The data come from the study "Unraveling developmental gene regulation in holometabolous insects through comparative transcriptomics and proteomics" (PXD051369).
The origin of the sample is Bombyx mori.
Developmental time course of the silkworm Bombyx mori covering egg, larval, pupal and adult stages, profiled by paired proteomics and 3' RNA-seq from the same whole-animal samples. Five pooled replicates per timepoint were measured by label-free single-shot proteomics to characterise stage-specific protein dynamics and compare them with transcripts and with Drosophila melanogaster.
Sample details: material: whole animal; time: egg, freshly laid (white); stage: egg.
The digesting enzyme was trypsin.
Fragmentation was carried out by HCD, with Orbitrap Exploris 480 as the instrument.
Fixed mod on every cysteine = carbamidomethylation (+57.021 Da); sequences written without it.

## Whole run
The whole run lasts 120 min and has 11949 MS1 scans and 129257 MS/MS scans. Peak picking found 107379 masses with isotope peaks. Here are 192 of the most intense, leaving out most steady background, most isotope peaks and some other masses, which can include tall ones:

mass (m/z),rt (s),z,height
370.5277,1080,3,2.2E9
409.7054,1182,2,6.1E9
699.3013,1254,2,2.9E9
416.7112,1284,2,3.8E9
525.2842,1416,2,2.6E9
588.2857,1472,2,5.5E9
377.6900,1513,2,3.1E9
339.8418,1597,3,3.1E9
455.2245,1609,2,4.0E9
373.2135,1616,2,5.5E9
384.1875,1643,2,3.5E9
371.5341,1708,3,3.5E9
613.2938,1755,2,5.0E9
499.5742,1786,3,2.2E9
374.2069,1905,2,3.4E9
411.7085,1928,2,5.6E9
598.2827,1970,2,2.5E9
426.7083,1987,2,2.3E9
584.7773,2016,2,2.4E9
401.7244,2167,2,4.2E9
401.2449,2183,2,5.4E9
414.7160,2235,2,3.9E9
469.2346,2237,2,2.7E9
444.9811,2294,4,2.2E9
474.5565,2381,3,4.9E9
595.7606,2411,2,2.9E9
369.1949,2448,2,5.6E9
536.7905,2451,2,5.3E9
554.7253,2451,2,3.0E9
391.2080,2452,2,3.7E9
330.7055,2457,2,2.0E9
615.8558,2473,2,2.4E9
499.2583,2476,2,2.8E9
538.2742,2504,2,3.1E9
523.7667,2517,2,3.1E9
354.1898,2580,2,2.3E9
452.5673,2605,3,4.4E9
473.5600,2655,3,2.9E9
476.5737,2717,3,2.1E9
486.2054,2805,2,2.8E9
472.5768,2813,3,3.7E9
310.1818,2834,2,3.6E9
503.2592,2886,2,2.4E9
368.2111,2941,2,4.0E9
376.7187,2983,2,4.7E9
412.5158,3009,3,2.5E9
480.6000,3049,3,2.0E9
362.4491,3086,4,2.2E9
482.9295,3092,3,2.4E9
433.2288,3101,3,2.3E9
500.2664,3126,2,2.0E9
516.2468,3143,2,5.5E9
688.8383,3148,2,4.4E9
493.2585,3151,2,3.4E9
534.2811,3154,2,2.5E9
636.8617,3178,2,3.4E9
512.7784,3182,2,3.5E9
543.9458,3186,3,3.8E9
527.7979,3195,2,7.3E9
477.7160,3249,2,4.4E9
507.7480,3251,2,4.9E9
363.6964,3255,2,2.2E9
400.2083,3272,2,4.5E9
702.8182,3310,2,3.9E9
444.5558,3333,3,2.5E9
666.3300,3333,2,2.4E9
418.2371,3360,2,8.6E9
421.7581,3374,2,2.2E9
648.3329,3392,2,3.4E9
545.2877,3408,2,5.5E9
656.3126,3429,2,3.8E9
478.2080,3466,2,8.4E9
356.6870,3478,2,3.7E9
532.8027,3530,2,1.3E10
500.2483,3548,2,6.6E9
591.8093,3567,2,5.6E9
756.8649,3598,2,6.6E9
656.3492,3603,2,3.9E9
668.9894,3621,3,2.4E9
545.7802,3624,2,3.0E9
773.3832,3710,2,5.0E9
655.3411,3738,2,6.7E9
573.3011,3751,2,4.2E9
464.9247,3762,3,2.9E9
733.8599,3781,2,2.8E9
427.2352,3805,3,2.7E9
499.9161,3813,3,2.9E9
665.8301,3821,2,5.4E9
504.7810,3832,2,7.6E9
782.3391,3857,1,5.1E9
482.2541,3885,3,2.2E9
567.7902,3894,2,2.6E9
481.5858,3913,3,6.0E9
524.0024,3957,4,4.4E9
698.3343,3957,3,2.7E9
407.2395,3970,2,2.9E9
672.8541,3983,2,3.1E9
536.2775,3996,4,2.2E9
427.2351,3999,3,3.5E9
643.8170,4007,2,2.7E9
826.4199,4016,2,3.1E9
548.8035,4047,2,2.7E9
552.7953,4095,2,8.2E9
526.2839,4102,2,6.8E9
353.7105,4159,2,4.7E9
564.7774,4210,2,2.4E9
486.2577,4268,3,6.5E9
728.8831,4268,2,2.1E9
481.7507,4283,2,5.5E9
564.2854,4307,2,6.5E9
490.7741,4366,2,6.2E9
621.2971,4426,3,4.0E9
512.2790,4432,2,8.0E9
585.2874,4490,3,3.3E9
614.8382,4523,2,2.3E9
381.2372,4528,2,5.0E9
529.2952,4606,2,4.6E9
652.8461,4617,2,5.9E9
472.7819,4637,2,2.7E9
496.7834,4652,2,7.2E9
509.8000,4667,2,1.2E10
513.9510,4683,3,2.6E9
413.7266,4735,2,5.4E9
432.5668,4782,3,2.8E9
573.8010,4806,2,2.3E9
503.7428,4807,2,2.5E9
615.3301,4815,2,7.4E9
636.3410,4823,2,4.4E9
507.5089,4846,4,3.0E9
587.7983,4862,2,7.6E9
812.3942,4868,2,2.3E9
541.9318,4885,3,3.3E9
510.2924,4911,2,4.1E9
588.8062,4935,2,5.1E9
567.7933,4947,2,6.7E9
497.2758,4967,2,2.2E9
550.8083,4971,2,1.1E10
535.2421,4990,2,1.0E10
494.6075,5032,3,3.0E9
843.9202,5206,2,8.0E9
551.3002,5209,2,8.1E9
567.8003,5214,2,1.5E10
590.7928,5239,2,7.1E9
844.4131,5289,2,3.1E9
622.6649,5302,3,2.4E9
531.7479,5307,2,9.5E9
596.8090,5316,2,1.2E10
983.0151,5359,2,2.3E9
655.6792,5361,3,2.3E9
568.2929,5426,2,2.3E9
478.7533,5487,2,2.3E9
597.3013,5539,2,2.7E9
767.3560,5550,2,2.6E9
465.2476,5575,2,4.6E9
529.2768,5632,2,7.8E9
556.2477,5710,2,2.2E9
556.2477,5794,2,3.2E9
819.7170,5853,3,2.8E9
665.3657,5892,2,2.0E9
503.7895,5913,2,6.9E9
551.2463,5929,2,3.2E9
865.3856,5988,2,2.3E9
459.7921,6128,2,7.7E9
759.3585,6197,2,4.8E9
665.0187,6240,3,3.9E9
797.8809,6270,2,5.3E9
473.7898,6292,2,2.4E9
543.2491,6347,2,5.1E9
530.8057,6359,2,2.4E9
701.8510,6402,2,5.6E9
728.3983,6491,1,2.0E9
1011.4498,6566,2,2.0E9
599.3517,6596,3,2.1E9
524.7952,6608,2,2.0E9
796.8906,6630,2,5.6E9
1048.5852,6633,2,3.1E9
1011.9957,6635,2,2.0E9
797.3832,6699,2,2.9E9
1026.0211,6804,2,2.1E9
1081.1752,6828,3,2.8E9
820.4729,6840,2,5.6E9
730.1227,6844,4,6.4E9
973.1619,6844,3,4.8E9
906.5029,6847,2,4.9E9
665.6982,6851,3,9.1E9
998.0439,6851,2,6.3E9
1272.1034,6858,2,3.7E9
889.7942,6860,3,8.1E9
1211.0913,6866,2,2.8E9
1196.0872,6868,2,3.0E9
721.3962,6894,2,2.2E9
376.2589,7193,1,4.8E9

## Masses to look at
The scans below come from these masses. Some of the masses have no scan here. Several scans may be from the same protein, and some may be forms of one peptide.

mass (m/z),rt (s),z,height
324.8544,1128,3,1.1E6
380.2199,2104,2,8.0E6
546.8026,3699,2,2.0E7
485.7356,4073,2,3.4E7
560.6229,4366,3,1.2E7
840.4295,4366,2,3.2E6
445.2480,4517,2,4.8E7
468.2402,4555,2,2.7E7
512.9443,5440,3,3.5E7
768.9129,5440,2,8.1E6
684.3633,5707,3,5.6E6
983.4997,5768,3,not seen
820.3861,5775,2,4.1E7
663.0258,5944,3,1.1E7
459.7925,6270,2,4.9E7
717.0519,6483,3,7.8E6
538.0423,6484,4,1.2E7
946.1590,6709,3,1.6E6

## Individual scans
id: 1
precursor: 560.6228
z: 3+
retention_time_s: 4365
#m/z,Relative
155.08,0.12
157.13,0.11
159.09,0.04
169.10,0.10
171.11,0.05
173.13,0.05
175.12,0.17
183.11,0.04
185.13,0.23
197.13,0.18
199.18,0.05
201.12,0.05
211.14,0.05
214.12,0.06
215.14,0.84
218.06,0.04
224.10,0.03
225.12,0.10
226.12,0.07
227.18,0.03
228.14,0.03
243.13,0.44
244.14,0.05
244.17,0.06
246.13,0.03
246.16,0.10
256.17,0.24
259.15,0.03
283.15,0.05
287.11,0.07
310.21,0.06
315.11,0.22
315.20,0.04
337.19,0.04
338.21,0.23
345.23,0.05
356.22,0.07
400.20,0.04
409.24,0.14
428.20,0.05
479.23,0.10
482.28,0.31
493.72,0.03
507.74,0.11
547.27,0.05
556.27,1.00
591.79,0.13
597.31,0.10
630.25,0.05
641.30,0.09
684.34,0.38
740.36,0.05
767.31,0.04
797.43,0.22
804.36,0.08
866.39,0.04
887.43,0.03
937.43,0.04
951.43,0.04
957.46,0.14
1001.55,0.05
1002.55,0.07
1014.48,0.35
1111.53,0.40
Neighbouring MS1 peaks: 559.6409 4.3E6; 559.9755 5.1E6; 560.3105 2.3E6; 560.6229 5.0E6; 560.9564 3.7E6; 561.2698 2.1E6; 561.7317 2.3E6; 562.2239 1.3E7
Possible peptides:
* ELLAAAPGCLSDHVAR, probability 0.99
Protein: TATA-binding protein interacting (TIP20) domain-containing protein (A0A8R2GDZ6)
Assigned peaks: 556.27 y10++; 215.14 a2+; 243.13 b2+; 1111.53 y10+; 684.34 y6+; 1014.48 y9+; 482.28 y4+; 256.17 internal LAA; 338.21 b3-H2O+; 185.13 internal LA; 797.43 y7+; 315.11 internal PGC; 175.12 y1+; 409.24 b4-H2O+; 957.46 y8+; 591.79 y11++; 155.08 internal PG; 507.74 y9++; 157.13 internal LA-CO; 225.12 b2-H2O+; 246.16 y2+; 479.23 y8++; 597.31 y5+; 169.10 internal AP; 226.12 internal APG; 356.22 b3+; 214.12 internal AAA; 547.27 y10-H2O++; 171.11 internal VA; 199.18 internal LL-CO; 345.23 y3+; 428.20 internal PGCL; 173.13 internal LS-CO; 201.12 internal LS; 218.06 internal GC; 183.11 internal LS-H2O; 227.18 internal LL

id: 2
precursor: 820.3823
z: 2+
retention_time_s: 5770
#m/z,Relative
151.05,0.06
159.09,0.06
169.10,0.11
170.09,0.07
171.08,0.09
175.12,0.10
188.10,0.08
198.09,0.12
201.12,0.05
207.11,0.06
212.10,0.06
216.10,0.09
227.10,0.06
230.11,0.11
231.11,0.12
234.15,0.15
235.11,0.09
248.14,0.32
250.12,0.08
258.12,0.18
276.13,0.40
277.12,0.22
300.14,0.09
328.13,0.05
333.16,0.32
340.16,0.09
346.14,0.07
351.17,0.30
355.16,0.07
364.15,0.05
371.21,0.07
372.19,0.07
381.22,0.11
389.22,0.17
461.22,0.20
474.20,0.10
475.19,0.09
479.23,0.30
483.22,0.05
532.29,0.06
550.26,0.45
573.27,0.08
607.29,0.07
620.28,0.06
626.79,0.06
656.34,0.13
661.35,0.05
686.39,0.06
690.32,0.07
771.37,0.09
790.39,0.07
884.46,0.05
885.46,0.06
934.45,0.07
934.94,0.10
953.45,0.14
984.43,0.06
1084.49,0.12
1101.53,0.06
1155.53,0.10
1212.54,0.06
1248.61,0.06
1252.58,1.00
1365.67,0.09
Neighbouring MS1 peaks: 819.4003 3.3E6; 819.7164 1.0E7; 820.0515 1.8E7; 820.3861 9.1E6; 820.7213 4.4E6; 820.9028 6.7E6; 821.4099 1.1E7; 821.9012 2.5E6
Possible peptides:
* (pyro)-QFIPAM(ox)YECNLVR, probability 0.65
* (pyro)-QFIP(ox)AMYECNLVR, probability 0.25
The doubt is over which residue is modified.
Protein: TATA-binding protein interacting (TIP20) domain-containing protein (A0A8R2GDZ6)
Assigned peaks for the leading candidate: 953.45 y7+; 231.11 a2+; 175.12 y1+; 355.16 b3-NH3+; 372.19 b3+; 790.39 y6+; 661.35 y5+
Probable co-eluting peptide: QSFEVPEQQHFTDLDFQFSK (3+, m/z 819.72): 216.10 b2+; 234.15 y2+; 381.22 y3+; 656.34 y5+; 771.37 y6+; 884.46 y7+

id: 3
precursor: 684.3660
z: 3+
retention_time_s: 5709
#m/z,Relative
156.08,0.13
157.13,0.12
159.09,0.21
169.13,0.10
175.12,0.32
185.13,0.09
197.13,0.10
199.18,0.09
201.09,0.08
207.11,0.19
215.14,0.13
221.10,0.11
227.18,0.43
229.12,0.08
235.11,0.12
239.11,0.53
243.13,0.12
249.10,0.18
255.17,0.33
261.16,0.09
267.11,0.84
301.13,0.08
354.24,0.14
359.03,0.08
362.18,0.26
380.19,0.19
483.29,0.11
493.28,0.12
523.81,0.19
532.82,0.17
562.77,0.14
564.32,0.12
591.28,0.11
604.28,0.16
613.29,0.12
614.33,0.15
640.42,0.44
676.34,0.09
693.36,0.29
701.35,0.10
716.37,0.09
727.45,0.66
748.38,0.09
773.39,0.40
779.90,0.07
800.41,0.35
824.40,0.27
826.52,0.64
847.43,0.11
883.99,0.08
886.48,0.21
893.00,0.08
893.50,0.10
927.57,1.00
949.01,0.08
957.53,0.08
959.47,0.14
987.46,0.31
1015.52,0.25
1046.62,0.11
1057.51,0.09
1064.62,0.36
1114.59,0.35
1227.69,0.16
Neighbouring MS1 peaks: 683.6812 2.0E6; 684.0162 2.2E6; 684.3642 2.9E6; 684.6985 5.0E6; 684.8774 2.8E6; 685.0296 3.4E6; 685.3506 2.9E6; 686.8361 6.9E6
Possible peptides:
* HELLAEMYHTVSPALIAR, probability 0.99
Protein: TATA-binding protein interacting (TIP20) domain-containing protein (A0A8R2GDZ6)
Assigned peaks: 927.57 y9+; 267.11 b2+; 727.45 y7+; 826.52 y8+; 239.11 a2+; 640.42 y6+; 227.18 internal LL; 1064.62 y10+; 175.12 y1+; 987.46 b8+; 693.36 b6+; 824.40 b7+; 362.18 b3-H2O+; 523.81 y10-H2O++; 380.19 b3+; 249.10 b2-H2O+; 532.82 y10++; 604.28 b10-H2O++; 1227.69 y11+; 562.77 b9++; 959.47 a8+; 215.14 internal EL-CO; 493.28 b4+; 157.13 internal LA-CO; 243.13 internal EL; 564.32 b5+; 613.29 b10++; 1046.62 y10-H2O+; 893.50 y16++ 13C; 185.13 internal LA; 199.18 internal LL-CO; 883.99 y16-H2O++; 893.00 y16++; 201.09 internal AE; 301.13 internal YH; 779.90 y14++

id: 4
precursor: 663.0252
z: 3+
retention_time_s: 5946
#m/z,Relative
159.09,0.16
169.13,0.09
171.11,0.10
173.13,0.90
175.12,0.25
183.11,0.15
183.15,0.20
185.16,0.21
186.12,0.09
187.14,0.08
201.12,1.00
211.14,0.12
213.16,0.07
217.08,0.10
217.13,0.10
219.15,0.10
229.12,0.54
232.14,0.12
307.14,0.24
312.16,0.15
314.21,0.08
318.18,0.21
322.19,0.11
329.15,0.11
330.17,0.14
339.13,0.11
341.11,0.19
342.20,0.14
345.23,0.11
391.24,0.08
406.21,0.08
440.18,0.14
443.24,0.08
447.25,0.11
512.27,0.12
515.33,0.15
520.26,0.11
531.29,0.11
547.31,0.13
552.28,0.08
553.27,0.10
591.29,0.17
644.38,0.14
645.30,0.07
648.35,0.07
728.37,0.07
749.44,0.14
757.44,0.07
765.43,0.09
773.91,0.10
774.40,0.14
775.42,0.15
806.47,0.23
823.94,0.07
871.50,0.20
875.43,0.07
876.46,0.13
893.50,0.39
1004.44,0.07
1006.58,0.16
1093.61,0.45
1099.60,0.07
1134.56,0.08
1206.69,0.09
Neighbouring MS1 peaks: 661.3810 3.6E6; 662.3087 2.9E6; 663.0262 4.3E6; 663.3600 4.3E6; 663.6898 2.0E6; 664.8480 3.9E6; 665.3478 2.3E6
Possible peptides:
* TVISELPLGSNTLAANVCK, probability 0.99
Protein: TATA-binding protein interacting (TIP20) domain-containing protein (A0A8R2GDZ6)
Assigned peaks: 201.12 b2+; 173.13 a2+; 307.14 y2+; 591.29 y5+; 183.11 b2-H2O+; 775.42 y7+; 312.16 internal ISE-H2O; 330.17 internal ISE; 876.46 y8+; 512.27 b5-H2O+; 520.26 y4+; 314.21 b3+; 1134.56 y11+; 406.21 y3+; 645.30 y6-NH3+

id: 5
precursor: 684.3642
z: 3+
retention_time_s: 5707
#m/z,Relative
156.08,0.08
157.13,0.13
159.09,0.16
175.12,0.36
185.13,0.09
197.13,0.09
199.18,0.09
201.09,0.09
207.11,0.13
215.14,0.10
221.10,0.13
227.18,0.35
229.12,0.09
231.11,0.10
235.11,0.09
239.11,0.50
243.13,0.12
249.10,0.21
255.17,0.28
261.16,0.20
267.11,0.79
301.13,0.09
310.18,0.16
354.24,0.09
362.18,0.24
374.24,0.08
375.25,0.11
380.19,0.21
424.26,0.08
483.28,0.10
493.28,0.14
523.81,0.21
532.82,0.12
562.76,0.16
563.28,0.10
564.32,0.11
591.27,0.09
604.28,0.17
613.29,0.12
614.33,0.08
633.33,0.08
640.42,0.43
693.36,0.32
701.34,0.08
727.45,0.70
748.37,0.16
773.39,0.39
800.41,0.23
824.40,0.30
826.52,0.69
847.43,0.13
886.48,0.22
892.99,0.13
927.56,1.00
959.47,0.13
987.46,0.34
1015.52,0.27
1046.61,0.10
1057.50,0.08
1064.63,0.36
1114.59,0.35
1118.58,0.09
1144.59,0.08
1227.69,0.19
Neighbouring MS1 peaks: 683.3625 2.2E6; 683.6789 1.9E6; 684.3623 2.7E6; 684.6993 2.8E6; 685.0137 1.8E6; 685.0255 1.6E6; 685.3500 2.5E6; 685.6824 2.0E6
Same precursor as scan 3 and at about the same time. Recurring here: that scan's y6+, y7+, y8+, y9+, y10+, y10++, y11+ and y16++.
Possible peptides:
* HELLAEMYHTVSPALIAR, probability 0.99
Protein: TATA-binding protein interacting (TIP20) domain-containing protein (A0A8R2GDZ6)
Assigned peaks: 927.56 y9+; 267.11 b2+; 727.45 y7+; 826.52 y8+; 239.11 a2+; 640.42 y6+; 1064.63 y10+; 175.12 y1+; 227.18 internal LL; 987.46 b8+; 693.36 b6+; 824.40 b7+; 362.18 b3-H2O+; 249.10 b2-H2O+; 523.81 y10-H2O++; 380.19 b3+; 1227.69 y11+; 604.28 b10-H2O++; 562.76 b9++; 493.28 b4+; 157.13 internal LA-CO; 959.47 a8+; 892.99 y16++; 532.82 y10++; 613.29 b10++; 243.13 internal EL; 564.32 b5+; 1046.61 y10-H2O+; 215.14 internal EL-CO; 301.13 internal YH; 201.09 internal AE; 185.13 internal LA; 199.18 internal LL-CO

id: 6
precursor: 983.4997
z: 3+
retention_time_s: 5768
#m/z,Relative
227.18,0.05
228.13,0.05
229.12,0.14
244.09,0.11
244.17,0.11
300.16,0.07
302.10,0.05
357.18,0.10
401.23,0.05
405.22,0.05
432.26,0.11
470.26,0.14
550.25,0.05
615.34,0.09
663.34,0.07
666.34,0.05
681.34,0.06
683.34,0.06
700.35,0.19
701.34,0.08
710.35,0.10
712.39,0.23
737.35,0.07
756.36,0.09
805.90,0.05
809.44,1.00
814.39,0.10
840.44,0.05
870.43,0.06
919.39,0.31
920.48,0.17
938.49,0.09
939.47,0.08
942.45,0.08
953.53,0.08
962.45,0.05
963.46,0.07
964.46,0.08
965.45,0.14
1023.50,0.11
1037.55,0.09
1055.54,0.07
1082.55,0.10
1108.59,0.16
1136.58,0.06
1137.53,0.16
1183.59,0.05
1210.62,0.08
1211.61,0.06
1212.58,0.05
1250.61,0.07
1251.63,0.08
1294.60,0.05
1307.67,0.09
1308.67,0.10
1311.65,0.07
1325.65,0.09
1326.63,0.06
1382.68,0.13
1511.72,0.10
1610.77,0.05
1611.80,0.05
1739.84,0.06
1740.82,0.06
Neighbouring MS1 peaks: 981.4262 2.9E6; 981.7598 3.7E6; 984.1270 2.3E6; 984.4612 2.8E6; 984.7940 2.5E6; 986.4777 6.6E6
Possible peptides:
* IMRPLDNIEGADGEVEVAVEPPPEELK picked at isotope +2, probability 0.99
Protein: TATA-binding protein interacting (TIP20) domain-containing protein (A0A8R2GDZ6)
Assigned peaks: 809.44 y7+; 712.39 y6+; 920.48 y8-H2O+; 1108.59 y10+; 229.12 internal LD; 1382.68 b13+; 244.09 internal GAD; 357.18 internal NIE; 1082.55 b9+; 1511.72 b14+; 615.34 y5+; 1037.55 y9+; 938.49 y8+; 1325.65 b12+; 756.36 b14++; 953.53 b8+; 1210.62 b11+; 300.16 internal IEG; 663.34 b12++; 1739.84 b16+; 683.34 b13-NH3++; 870.43 b16++; 1610.77 b15+; 805.90 b15++; 228.13 internal NI; 405.22 y7++; 401.23 b3+; 550.25 internal PPPEE; 840.44 b7+; 302.10 internal DGE

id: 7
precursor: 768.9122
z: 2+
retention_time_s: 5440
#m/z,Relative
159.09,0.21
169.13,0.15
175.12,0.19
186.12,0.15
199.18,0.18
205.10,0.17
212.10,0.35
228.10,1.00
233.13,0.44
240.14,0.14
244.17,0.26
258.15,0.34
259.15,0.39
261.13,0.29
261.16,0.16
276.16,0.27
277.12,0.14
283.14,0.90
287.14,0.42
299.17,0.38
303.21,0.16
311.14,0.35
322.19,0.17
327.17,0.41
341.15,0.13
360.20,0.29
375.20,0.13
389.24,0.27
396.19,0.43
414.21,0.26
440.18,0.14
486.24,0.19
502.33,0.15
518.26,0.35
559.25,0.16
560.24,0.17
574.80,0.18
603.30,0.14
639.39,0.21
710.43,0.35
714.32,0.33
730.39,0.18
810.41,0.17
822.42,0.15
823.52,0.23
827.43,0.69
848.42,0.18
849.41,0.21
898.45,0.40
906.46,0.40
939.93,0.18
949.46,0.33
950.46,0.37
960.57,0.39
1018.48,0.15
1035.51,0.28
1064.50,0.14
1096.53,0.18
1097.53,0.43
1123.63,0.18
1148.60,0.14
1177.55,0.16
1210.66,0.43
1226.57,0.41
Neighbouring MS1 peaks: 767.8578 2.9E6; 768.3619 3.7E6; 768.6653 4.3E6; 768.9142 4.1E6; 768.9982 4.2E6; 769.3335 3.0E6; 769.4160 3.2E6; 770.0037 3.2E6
Possible peptides:
* (ac)-ANVSYHIAHLLEK, probability 0.99
Protein: TATA-binding protein interacting (TIP20) domain-containing protein (A0A8R2GDZ6)
Assigned peaks: 228.10 b2+; 1210.66 y10+; 396.19 b4-H2O+; 327.17 b3+; 898.45 b8+; 960.57 y8+; 299.17 a3+; 710.43 y6+; 518.26 b9++; 258.15 y2-H2O+; 714.32 b6+; 1035.51 b9+; 276.16 y2+; 389.24 y3+; 414.21 b7++; 823.52 y7+; 639.39 y5+; 574.80 b10++; 1123.63 y9+; 560.24 b5-NH3+; 322.19 internal HIA; 559.25 b5-H2O+; 1018.48 b9-NH3+; 502.33 y4+; 1148.60 b10+

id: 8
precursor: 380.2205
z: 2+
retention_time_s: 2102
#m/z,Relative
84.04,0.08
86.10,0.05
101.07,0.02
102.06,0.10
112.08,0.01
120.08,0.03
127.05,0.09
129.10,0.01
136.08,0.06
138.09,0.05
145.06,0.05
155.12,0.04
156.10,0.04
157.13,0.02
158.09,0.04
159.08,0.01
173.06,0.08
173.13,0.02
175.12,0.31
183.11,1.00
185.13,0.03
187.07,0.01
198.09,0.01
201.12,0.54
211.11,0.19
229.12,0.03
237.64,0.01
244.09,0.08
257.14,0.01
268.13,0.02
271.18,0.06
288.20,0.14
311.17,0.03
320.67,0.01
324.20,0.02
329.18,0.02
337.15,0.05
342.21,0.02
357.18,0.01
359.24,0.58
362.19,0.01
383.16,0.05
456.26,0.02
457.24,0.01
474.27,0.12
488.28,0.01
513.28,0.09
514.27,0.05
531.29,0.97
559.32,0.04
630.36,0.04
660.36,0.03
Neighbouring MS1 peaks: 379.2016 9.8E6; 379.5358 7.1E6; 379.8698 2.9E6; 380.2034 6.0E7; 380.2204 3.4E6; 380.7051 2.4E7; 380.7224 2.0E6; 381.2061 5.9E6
Possible peptides:
* VTAEALR, probability 0.99
Protein: TATA-binding protein interacting (TIP20) domain-containing protein (A0A8R2GDZ6)
Assigned peaks: 183.11 b2-H2O+; 359.24 y3+; 201.12 b2+; 175.12 y1+; 288.20 y2+; 102.06 Imm-E; 84.04 Imm-E-H2O; 271.18 y2-NH3+; 86.10 Imm-L/I; 559.32 y5+; 158.09 y1-NH3+; 185.13 internal AL; 660.36 y6+; 342.21 y3-NH3+; 173.13 a2+; 157.13 internal AL-CO; 488.28 y4+

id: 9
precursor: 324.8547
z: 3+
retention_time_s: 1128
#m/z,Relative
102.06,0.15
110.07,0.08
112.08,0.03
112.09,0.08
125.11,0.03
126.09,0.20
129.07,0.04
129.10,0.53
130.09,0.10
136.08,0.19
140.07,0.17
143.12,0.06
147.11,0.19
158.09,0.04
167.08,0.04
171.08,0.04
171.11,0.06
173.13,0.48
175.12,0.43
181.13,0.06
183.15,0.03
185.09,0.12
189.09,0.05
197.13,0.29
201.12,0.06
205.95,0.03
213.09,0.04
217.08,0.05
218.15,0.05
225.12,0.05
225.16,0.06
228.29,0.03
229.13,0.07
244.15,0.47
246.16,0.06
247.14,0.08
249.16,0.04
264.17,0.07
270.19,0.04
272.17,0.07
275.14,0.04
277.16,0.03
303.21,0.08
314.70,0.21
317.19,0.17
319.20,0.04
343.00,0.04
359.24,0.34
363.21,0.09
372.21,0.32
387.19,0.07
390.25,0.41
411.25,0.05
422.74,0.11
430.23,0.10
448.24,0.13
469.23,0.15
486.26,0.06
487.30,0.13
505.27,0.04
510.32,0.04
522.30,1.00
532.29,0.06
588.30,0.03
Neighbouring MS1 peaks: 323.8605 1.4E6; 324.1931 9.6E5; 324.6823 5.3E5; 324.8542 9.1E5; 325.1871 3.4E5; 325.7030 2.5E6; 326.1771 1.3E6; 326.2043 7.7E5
Possible peptides:
* KELDSRPK, probability 0.20
* LPEKDSKR, probability 0.20
Another sequence also explains some of the peaks.
Protein: CCDC66 domain-containing protein (A0A8R2QV31), if the peptide is right
Assigned peaks for the leading candidate: 129.10 y1-H2O+; 244.15 y4++; 147.11 y1+; 102.06 Imm-E; 469.23 b4-NH3+; 487.30 y4+; 130.09 y1-NH3+; 112.09 Imm-R-NH3; 486.26 b4+

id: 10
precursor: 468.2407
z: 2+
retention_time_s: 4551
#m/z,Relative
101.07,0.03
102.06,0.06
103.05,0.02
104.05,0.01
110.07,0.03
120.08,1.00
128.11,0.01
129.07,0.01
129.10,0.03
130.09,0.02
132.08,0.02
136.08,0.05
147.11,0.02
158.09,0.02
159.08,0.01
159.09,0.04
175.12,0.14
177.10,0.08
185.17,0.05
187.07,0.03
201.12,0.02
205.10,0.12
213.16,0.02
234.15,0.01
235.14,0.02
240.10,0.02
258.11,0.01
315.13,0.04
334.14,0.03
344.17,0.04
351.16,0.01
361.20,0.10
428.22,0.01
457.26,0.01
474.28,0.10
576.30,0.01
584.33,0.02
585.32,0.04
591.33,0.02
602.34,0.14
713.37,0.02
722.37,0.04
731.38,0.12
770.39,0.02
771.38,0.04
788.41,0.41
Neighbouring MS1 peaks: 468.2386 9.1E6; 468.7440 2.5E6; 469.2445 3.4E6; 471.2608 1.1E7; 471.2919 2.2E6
Possible peptides:
* FGEQLWR, probability 0.99
Protein: TATA-binding protein interacting (TIP20) domain-containing protein (A0A8R2GDZ6)
Assigned peaks: 120.08 Imm-F; 788.41 y6+; 175.12 y1+; 602.34 y4+; 205.10 b2+; 731.38 y5+; 361.20 y2+; 474.28 y3+; 177.10 a2+; 102.06 Imm-E; 585.32 y4-NH3+; 344.17 y2-NH3+; 771.38 y6-NH3+; 315.13 internal GEQ; 159.09 Imm-W; 187.07 internal GE; 101.07 Imm-Q; 334.14 b3+; 770.39 y6-H2O+; 240.10 internal EQ-H2O; 158.09 y1-NH3+; 713.37 y5-H2O+; 584.33 y4-H2O+; 159.08 internal GE-CO; 258.11 internal EQ; 428.22 internal GEQL; 457.26 y3-NH3+

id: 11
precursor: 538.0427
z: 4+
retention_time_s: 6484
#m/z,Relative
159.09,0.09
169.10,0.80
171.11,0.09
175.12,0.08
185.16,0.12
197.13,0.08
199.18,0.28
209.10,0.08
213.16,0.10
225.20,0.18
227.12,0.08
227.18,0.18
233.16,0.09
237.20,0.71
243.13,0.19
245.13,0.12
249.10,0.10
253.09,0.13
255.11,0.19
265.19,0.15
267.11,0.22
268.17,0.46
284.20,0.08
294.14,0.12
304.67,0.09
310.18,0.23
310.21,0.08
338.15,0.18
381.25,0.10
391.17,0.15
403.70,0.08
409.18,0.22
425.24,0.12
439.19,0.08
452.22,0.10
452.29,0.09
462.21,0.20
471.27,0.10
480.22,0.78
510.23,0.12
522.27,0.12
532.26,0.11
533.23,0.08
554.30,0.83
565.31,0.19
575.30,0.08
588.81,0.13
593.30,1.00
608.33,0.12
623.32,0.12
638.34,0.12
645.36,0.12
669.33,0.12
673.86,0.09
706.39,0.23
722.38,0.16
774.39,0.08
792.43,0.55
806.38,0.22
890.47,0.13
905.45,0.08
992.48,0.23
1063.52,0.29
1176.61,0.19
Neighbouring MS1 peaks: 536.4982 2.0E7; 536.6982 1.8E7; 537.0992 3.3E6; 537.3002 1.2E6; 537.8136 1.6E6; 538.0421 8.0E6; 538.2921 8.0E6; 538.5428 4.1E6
Possible peptides:
* EHAAALLPAVLASVHDPFYK, probability 0.99
Protein: TATA-binding protein interacting (TIP20) domain-containing protein (A0A8R2GDZ6)
Assigned peaks: 593.30 b6+; 554.30 y4+; 169.10 internal PA; 480.22 b5+; 268.17 internal PAV; 1063.52 y9+; 199.18 internal LL-CO; 992.48 y8+; 310.18 y2+; 706.39 b7+; 806.38 y6+; 409.18 b4+; 267.11 b2+; 462.21 b5-H2O+; 565.31 a6+; 1176.61 y10+; 227.18 internal LL; 338.15 b3+; 722.38 y13++; 391.17 b4-H2O+; 253.09 internal HD; 588.81 y10++; 245.13 internal PF; 185.16 internal VL-CO; 638.34 y11++; 669.33 y5+; 532.26 y9++; 381.25 internal LPAV; 249.10 b2-H2O+; 213.16 internal VL; 171.11 internal AV; 673.86 y12++; 575.30 b6-H2O+; 209.10 internal HA; 905.45 y7+; 403.70 y6++; 439.19 internal SVHD; 284.20 internal AVL

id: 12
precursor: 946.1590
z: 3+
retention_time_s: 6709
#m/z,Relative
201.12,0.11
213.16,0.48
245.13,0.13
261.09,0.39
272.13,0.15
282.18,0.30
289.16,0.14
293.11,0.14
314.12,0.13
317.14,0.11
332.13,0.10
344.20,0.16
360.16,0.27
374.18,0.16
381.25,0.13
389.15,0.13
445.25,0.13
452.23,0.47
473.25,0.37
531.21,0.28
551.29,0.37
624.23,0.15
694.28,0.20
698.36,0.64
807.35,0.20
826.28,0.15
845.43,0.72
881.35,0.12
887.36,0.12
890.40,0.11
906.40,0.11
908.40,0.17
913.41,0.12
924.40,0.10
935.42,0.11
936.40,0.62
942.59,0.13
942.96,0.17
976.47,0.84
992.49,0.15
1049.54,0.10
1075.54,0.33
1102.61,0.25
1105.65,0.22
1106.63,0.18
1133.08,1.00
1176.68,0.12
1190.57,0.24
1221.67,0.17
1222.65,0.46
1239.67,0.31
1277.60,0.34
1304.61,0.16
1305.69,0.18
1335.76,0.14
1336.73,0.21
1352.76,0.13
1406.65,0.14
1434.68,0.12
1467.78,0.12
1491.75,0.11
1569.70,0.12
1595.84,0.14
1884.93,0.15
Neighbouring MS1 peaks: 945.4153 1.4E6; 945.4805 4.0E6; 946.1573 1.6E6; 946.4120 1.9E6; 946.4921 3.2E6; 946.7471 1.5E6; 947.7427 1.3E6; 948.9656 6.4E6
Possible peptides:
* VLMEVPALVCEQDLHCAQTALALVR, probability 0.99
Protein: TATA-binding protein interacting (TIP20) domain-containing protein (A0A8R2GDZ6)
Assigned peaks: 1133.08 y20++; 213.16 b2+; 1222.65 y11-NH3+; 473.25 b4+; 1075.54 y19-H2O++; 1239.67 y11+; 282.18 internal PAL; 360.16 internal MEV; 1102.61 y10+; 1221.67 y11-H2O+; 942.96 y16++; 344.20 b3+; 374.18 internal LME; 992.49 y17++; 1884.93 y16+; 1595.84 y14+; 389.15 internal VCE; 942.59 y9+; 445.25 a4+; 381.25 internal VPAL; 1352.76 y12+; 1467.78 y13+

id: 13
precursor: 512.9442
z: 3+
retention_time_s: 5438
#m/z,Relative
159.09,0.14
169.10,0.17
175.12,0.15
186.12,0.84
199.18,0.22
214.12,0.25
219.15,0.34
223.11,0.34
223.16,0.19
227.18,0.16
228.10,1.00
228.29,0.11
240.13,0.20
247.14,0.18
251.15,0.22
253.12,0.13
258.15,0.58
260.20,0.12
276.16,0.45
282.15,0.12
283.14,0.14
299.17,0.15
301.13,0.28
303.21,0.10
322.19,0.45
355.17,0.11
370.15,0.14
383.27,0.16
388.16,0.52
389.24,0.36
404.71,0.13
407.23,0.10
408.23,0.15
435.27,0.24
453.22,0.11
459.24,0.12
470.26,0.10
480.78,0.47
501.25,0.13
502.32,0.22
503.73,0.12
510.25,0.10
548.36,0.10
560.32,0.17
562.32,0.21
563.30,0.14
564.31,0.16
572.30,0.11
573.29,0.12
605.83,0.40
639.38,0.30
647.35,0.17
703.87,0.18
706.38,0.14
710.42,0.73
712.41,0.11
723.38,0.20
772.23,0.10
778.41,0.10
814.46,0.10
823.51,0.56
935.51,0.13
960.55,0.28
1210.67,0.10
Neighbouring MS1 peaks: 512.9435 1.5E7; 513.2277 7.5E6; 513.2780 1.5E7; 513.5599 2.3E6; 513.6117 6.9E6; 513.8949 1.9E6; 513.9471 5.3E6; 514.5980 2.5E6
Same neutral mass as scan 7, in a different charge state and at about the same time. Recurring here: scan 7's y2+, y3+, y4+, y5+, y6+, y7+, y8+ and y10+.
Possible peptides:
* (ac)-ANVSYHIAHLLEK, probability 0.99
Protein: TATA-binding protein interacting (TIP20) domain-containing protein (A0A8R2GDZ6)
Assigned peaks: 228.10 b2+; 186.12 internal NV-CO; 710.42 y6+; 258.15 y2-H2O+; 823.51 y7+; 388.16 internal SYH; 480.78 y8++; 322.19 internal HIA; 276.16 y2+; 605.83 y10++; 389.24 y3+; 639.38 y5+; 960.55 y8+; 214.12 internal NV; 435.27 internal IAHL; 251.15 internal HI; 199.18 internal LL-CO; 502.32 y4+; 562.32 y9++; 223.16 internal HI-CO; 703.87 y12-NH3++; 227.18 internal LL; 299.17 a3+; 370.15 internal SYH-H2O; 501.25 internal SYHI; 1210.67 y10+

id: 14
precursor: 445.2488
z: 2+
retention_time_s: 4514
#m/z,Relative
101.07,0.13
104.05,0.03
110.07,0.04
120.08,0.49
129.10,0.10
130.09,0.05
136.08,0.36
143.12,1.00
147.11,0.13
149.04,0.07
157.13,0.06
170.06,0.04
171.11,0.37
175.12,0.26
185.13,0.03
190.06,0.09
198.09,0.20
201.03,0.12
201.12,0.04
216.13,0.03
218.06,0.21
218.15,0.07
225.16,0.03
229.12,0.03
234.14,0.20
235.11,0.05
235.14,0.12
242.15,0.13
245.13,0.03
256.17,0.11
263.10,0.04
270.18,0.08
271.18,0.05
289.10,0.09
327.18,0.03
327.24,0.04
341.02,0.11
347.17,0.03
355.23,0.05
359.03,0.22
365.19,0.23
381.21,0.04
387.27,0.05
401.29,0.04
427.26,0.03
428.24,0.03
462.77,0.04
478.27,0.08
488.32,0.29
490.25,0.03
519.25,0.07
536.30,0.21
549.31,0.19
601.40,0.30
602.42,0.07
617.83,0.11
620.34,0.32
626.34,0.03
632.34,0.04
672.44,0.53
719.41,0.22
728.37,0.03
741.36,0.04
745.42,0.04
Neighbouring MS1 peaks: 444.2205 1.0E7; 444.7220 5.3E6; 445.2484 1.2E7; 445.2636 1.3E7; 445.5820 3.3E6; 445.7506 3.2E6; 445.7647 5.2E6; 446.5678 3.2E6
Possible peptides:
* GCALSLLR, probability 0.99
Protein: TATA-binding protein interacting (TIP20) domain-containing protein (A0A8R2GDZ6)
Assigned peaks: 672.44 y6+; 601.40 y5+; 488.32 y4+; 175.12 y1+; 218.06 b2+; 289.10 b3+; 190.06 a2+; 271.18 y2-NH3+; 401.29 y3+

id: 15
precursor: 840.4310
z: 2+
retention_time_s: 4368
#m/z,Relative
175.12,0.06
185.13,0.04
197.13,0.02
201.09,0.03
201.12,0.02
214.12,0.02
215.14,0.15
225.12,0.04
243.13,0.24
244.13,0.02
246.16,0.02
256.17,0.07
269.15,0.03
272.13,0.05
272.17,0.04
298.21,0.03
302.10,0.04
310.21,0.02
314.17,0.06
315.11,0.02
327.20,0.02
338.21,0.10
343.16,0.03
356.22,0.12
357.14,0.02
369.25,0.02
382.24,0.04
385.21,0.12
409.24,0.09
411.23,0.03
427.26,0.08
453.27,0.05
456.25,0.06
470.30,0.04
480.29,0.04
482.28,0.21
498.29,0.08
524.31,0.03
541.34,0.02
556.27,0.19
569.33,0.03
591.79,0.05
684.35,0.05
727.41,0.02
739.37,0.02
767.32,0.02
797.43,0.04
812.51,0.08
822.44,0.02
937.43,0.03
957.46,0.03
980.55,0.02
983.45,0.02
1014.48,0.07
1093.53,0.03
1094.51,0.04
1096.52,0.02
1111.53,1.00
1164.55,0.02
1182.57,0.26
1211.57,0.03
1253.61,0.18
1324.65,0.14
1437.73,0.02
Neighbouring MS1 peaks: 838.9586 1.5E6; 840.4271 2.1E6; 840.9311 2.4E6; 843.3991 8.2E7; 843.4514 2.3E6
Same neutral mass as scan 1, at another charge and at about the same time. The peaks in common include that scan's y4+, y6+, y7+, y8+, y9+, y10+, y10++ and y11++.
Possible peptides:
* ELLAAAPGCLSDHVAR, probability 0.99
Protein: TATA-binding protein interacting (TIP20) domain-containing protein (A0A8R2GDZ6)
Assigned peaks: 1111.53 y10+; 1182.57 y11+; 243.13 b2+; 482.28 y4+; 556.27 y10++; 1253.61 y12+; 215.14 a2+; 1324.65 y13+; 356.22 b3+; 338.21 b3-H2O+; 409.24 b4-H2O+; 498.29 b5+; 427.26 b4+; 256.17 internal LAA; 1014.48 y9+; 175.12 y1+; 591.79 y11++; 684.35 y6+; 1094.51 y10-NH3+; 185.13 internal LA; 480.29 b5-H2O+; 470.30 a5+; 797.43 y7+; 225.12 b2-H2O+; 1093.53 y10-H2O+; 298.21 internal LLA; 569.33 b6+; 957.46 y8+; 327.20 internal LAAA; 1437.73 y14+; 315.11 internal PGC; 246.16 y2+; 541.34 a6+; 369.25 internal LLAA; 201.12 internal LS; 214.12 internal AAA

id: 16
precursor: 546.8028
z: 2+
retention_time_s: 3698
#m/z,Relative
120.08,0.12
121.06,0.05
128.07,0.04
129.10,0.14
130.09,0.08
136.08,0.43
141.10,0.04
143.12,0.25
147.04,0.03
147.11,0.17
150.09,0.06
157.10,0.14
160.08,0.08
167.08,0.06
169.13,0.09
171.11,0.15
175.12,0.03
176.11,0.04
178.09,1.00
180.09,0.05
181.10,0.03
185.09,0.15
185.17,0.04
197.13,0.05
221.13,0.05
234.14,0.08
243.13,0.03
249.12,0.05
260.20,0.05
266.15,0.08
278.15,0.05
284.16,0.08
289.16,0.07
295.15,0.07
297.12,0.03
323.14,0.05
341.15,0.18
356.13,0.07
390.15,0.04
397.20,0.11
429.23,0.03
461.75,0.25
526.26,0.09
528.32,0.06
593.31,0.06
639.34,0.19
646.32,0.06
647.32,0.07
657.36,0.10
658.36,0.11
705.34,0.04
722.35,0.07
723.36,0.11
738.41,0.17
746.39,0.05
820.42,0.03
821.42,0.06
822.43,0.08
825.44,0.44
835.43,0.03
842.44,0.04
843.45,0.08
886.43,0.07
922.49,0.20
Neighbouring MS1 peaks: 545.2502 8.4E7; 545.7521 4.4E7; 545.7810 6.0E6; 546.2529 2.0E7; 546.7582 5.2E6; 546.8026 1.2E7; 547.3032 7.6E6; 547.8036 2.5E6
Possible peptides:
* VAPSVLEYSK, probability 0.99
Protein: TATA-binding protein interacting (TIP20) domain-containing protein (A0A8R2GDZ6)
Assigned peaks: 825.44 y7+; 136.08 Imm-Y; 143.12 a2+; 461.75 y8++; 922.49 y8+; 639.34 y5+; 738.41 y6+; 147.11 y1+; 171.11 b2+; 129.10 y1-H2O+; 284.16 internal PSV; 234.14 y2+; 266.15 internal PSV-H2O; 130.09 y1-NH3+; 429.23 internal SVLE

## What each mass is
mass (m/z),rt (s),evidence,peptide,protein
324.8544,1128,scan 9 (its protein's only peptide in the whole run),KELDSRPK (only a guess),"CCDC66 domain-containing protein (A0A8R2QV31), if the peptide is right (rests on one peptide)"
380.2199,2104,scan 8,VTAEALR,TATA-binding protein interacting (TIP20) domain-containing protein (A0A8R2GDZ6)
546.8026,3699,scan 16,VAPSVLEYSK,TATA-binding protein interacting (TIP20) domain-containing protein (A0A8R2GDZ6)
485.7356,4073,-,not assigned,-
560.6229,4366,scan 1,ELLAAAPGCLSDHVAR,TATA-binding protein interacting (TIP20) domain-containing protein (A0A8R2GDZ6)
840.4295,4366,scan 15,ELLAAAPGCLSDHVAR,TATA-binding protein interacting (TIP20) domain-containing protein (A0A8R2GDZ6)
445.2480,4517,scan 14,GCALSLLR,TATA-binding protein interacting (TIP20) domain-containing protein (A0A8R2GDZ6)
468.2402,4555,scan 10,FGEQLWR,TATA-binding protein interacting (TIP20) domain-containing protein (A0A8R2GDZ6)
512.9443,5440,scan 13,(ac)-ANVSYHIAHLLEK,TATA-binding protein interacting (TIP20) domain-containing protein (A0A8R2GDZ6)
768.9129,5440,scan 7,(ac)-ANVSYHIAHLLEK,TATA-binding protein interacting (TIP20) domain-containing protein (A0A8R2GDZ6)
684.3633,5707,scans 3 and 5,HELLAEMYHTVSPALIAR,TATA-binding protein interacting (TIP20) domain-containing protein (A0A8R2GDZ6)
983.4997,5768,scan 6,IMRPLDNIEGADGEVEVAVEPPPEELK picked at isotope +2,TATA-binding protein interacting (TIP20) domain-containing protein (A0A8R2GDZ6)
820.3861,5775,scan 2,(pyro)-QFIPAM(ox)YECNLVR (site uncertain),TATA-binding protein interacting (TIP20) domain-containing protein (A0A8R2GDZ6)
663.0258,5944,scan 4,TVISELPLGSNTLAANVCK,TATA-binding protein interacting (TIP20) domain-containing protein (A0A8R2GDZ6)
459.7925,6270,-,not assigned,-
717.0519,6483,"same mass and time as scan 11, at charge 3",EHAAALLPAVLASVHDPFYK,TATA-binding protein interacting (TIP20) domain-containing protein (A0A8R2GDZ6)
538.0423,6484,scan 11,EHAAALLPAVLASVHDPFYK,TATA-binding protein interacting (TIP20) domain-containing protein (A0A8R2GDZ6)
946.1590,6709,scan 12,VLMEVPALVCEQDLHCAQTALALVR,TATA-binding protein interacting (TIP20) domain-containing protein (A0A8R2GDZ6)

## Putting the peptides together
- Scans 1, 2, 3, 4, 5, 6, 7, 8, 10, 11, 12, 13, 14, 15 and 16: 12 peptides of TATA-binding protein interacting (TIP20) domain-containing protein (A0A8R2GDZ6). These scans cover residues 2-14, 112-130, 247-263, 368-385, 453-476, 515-541, 549-588 and 706-730 of its 1255 residues.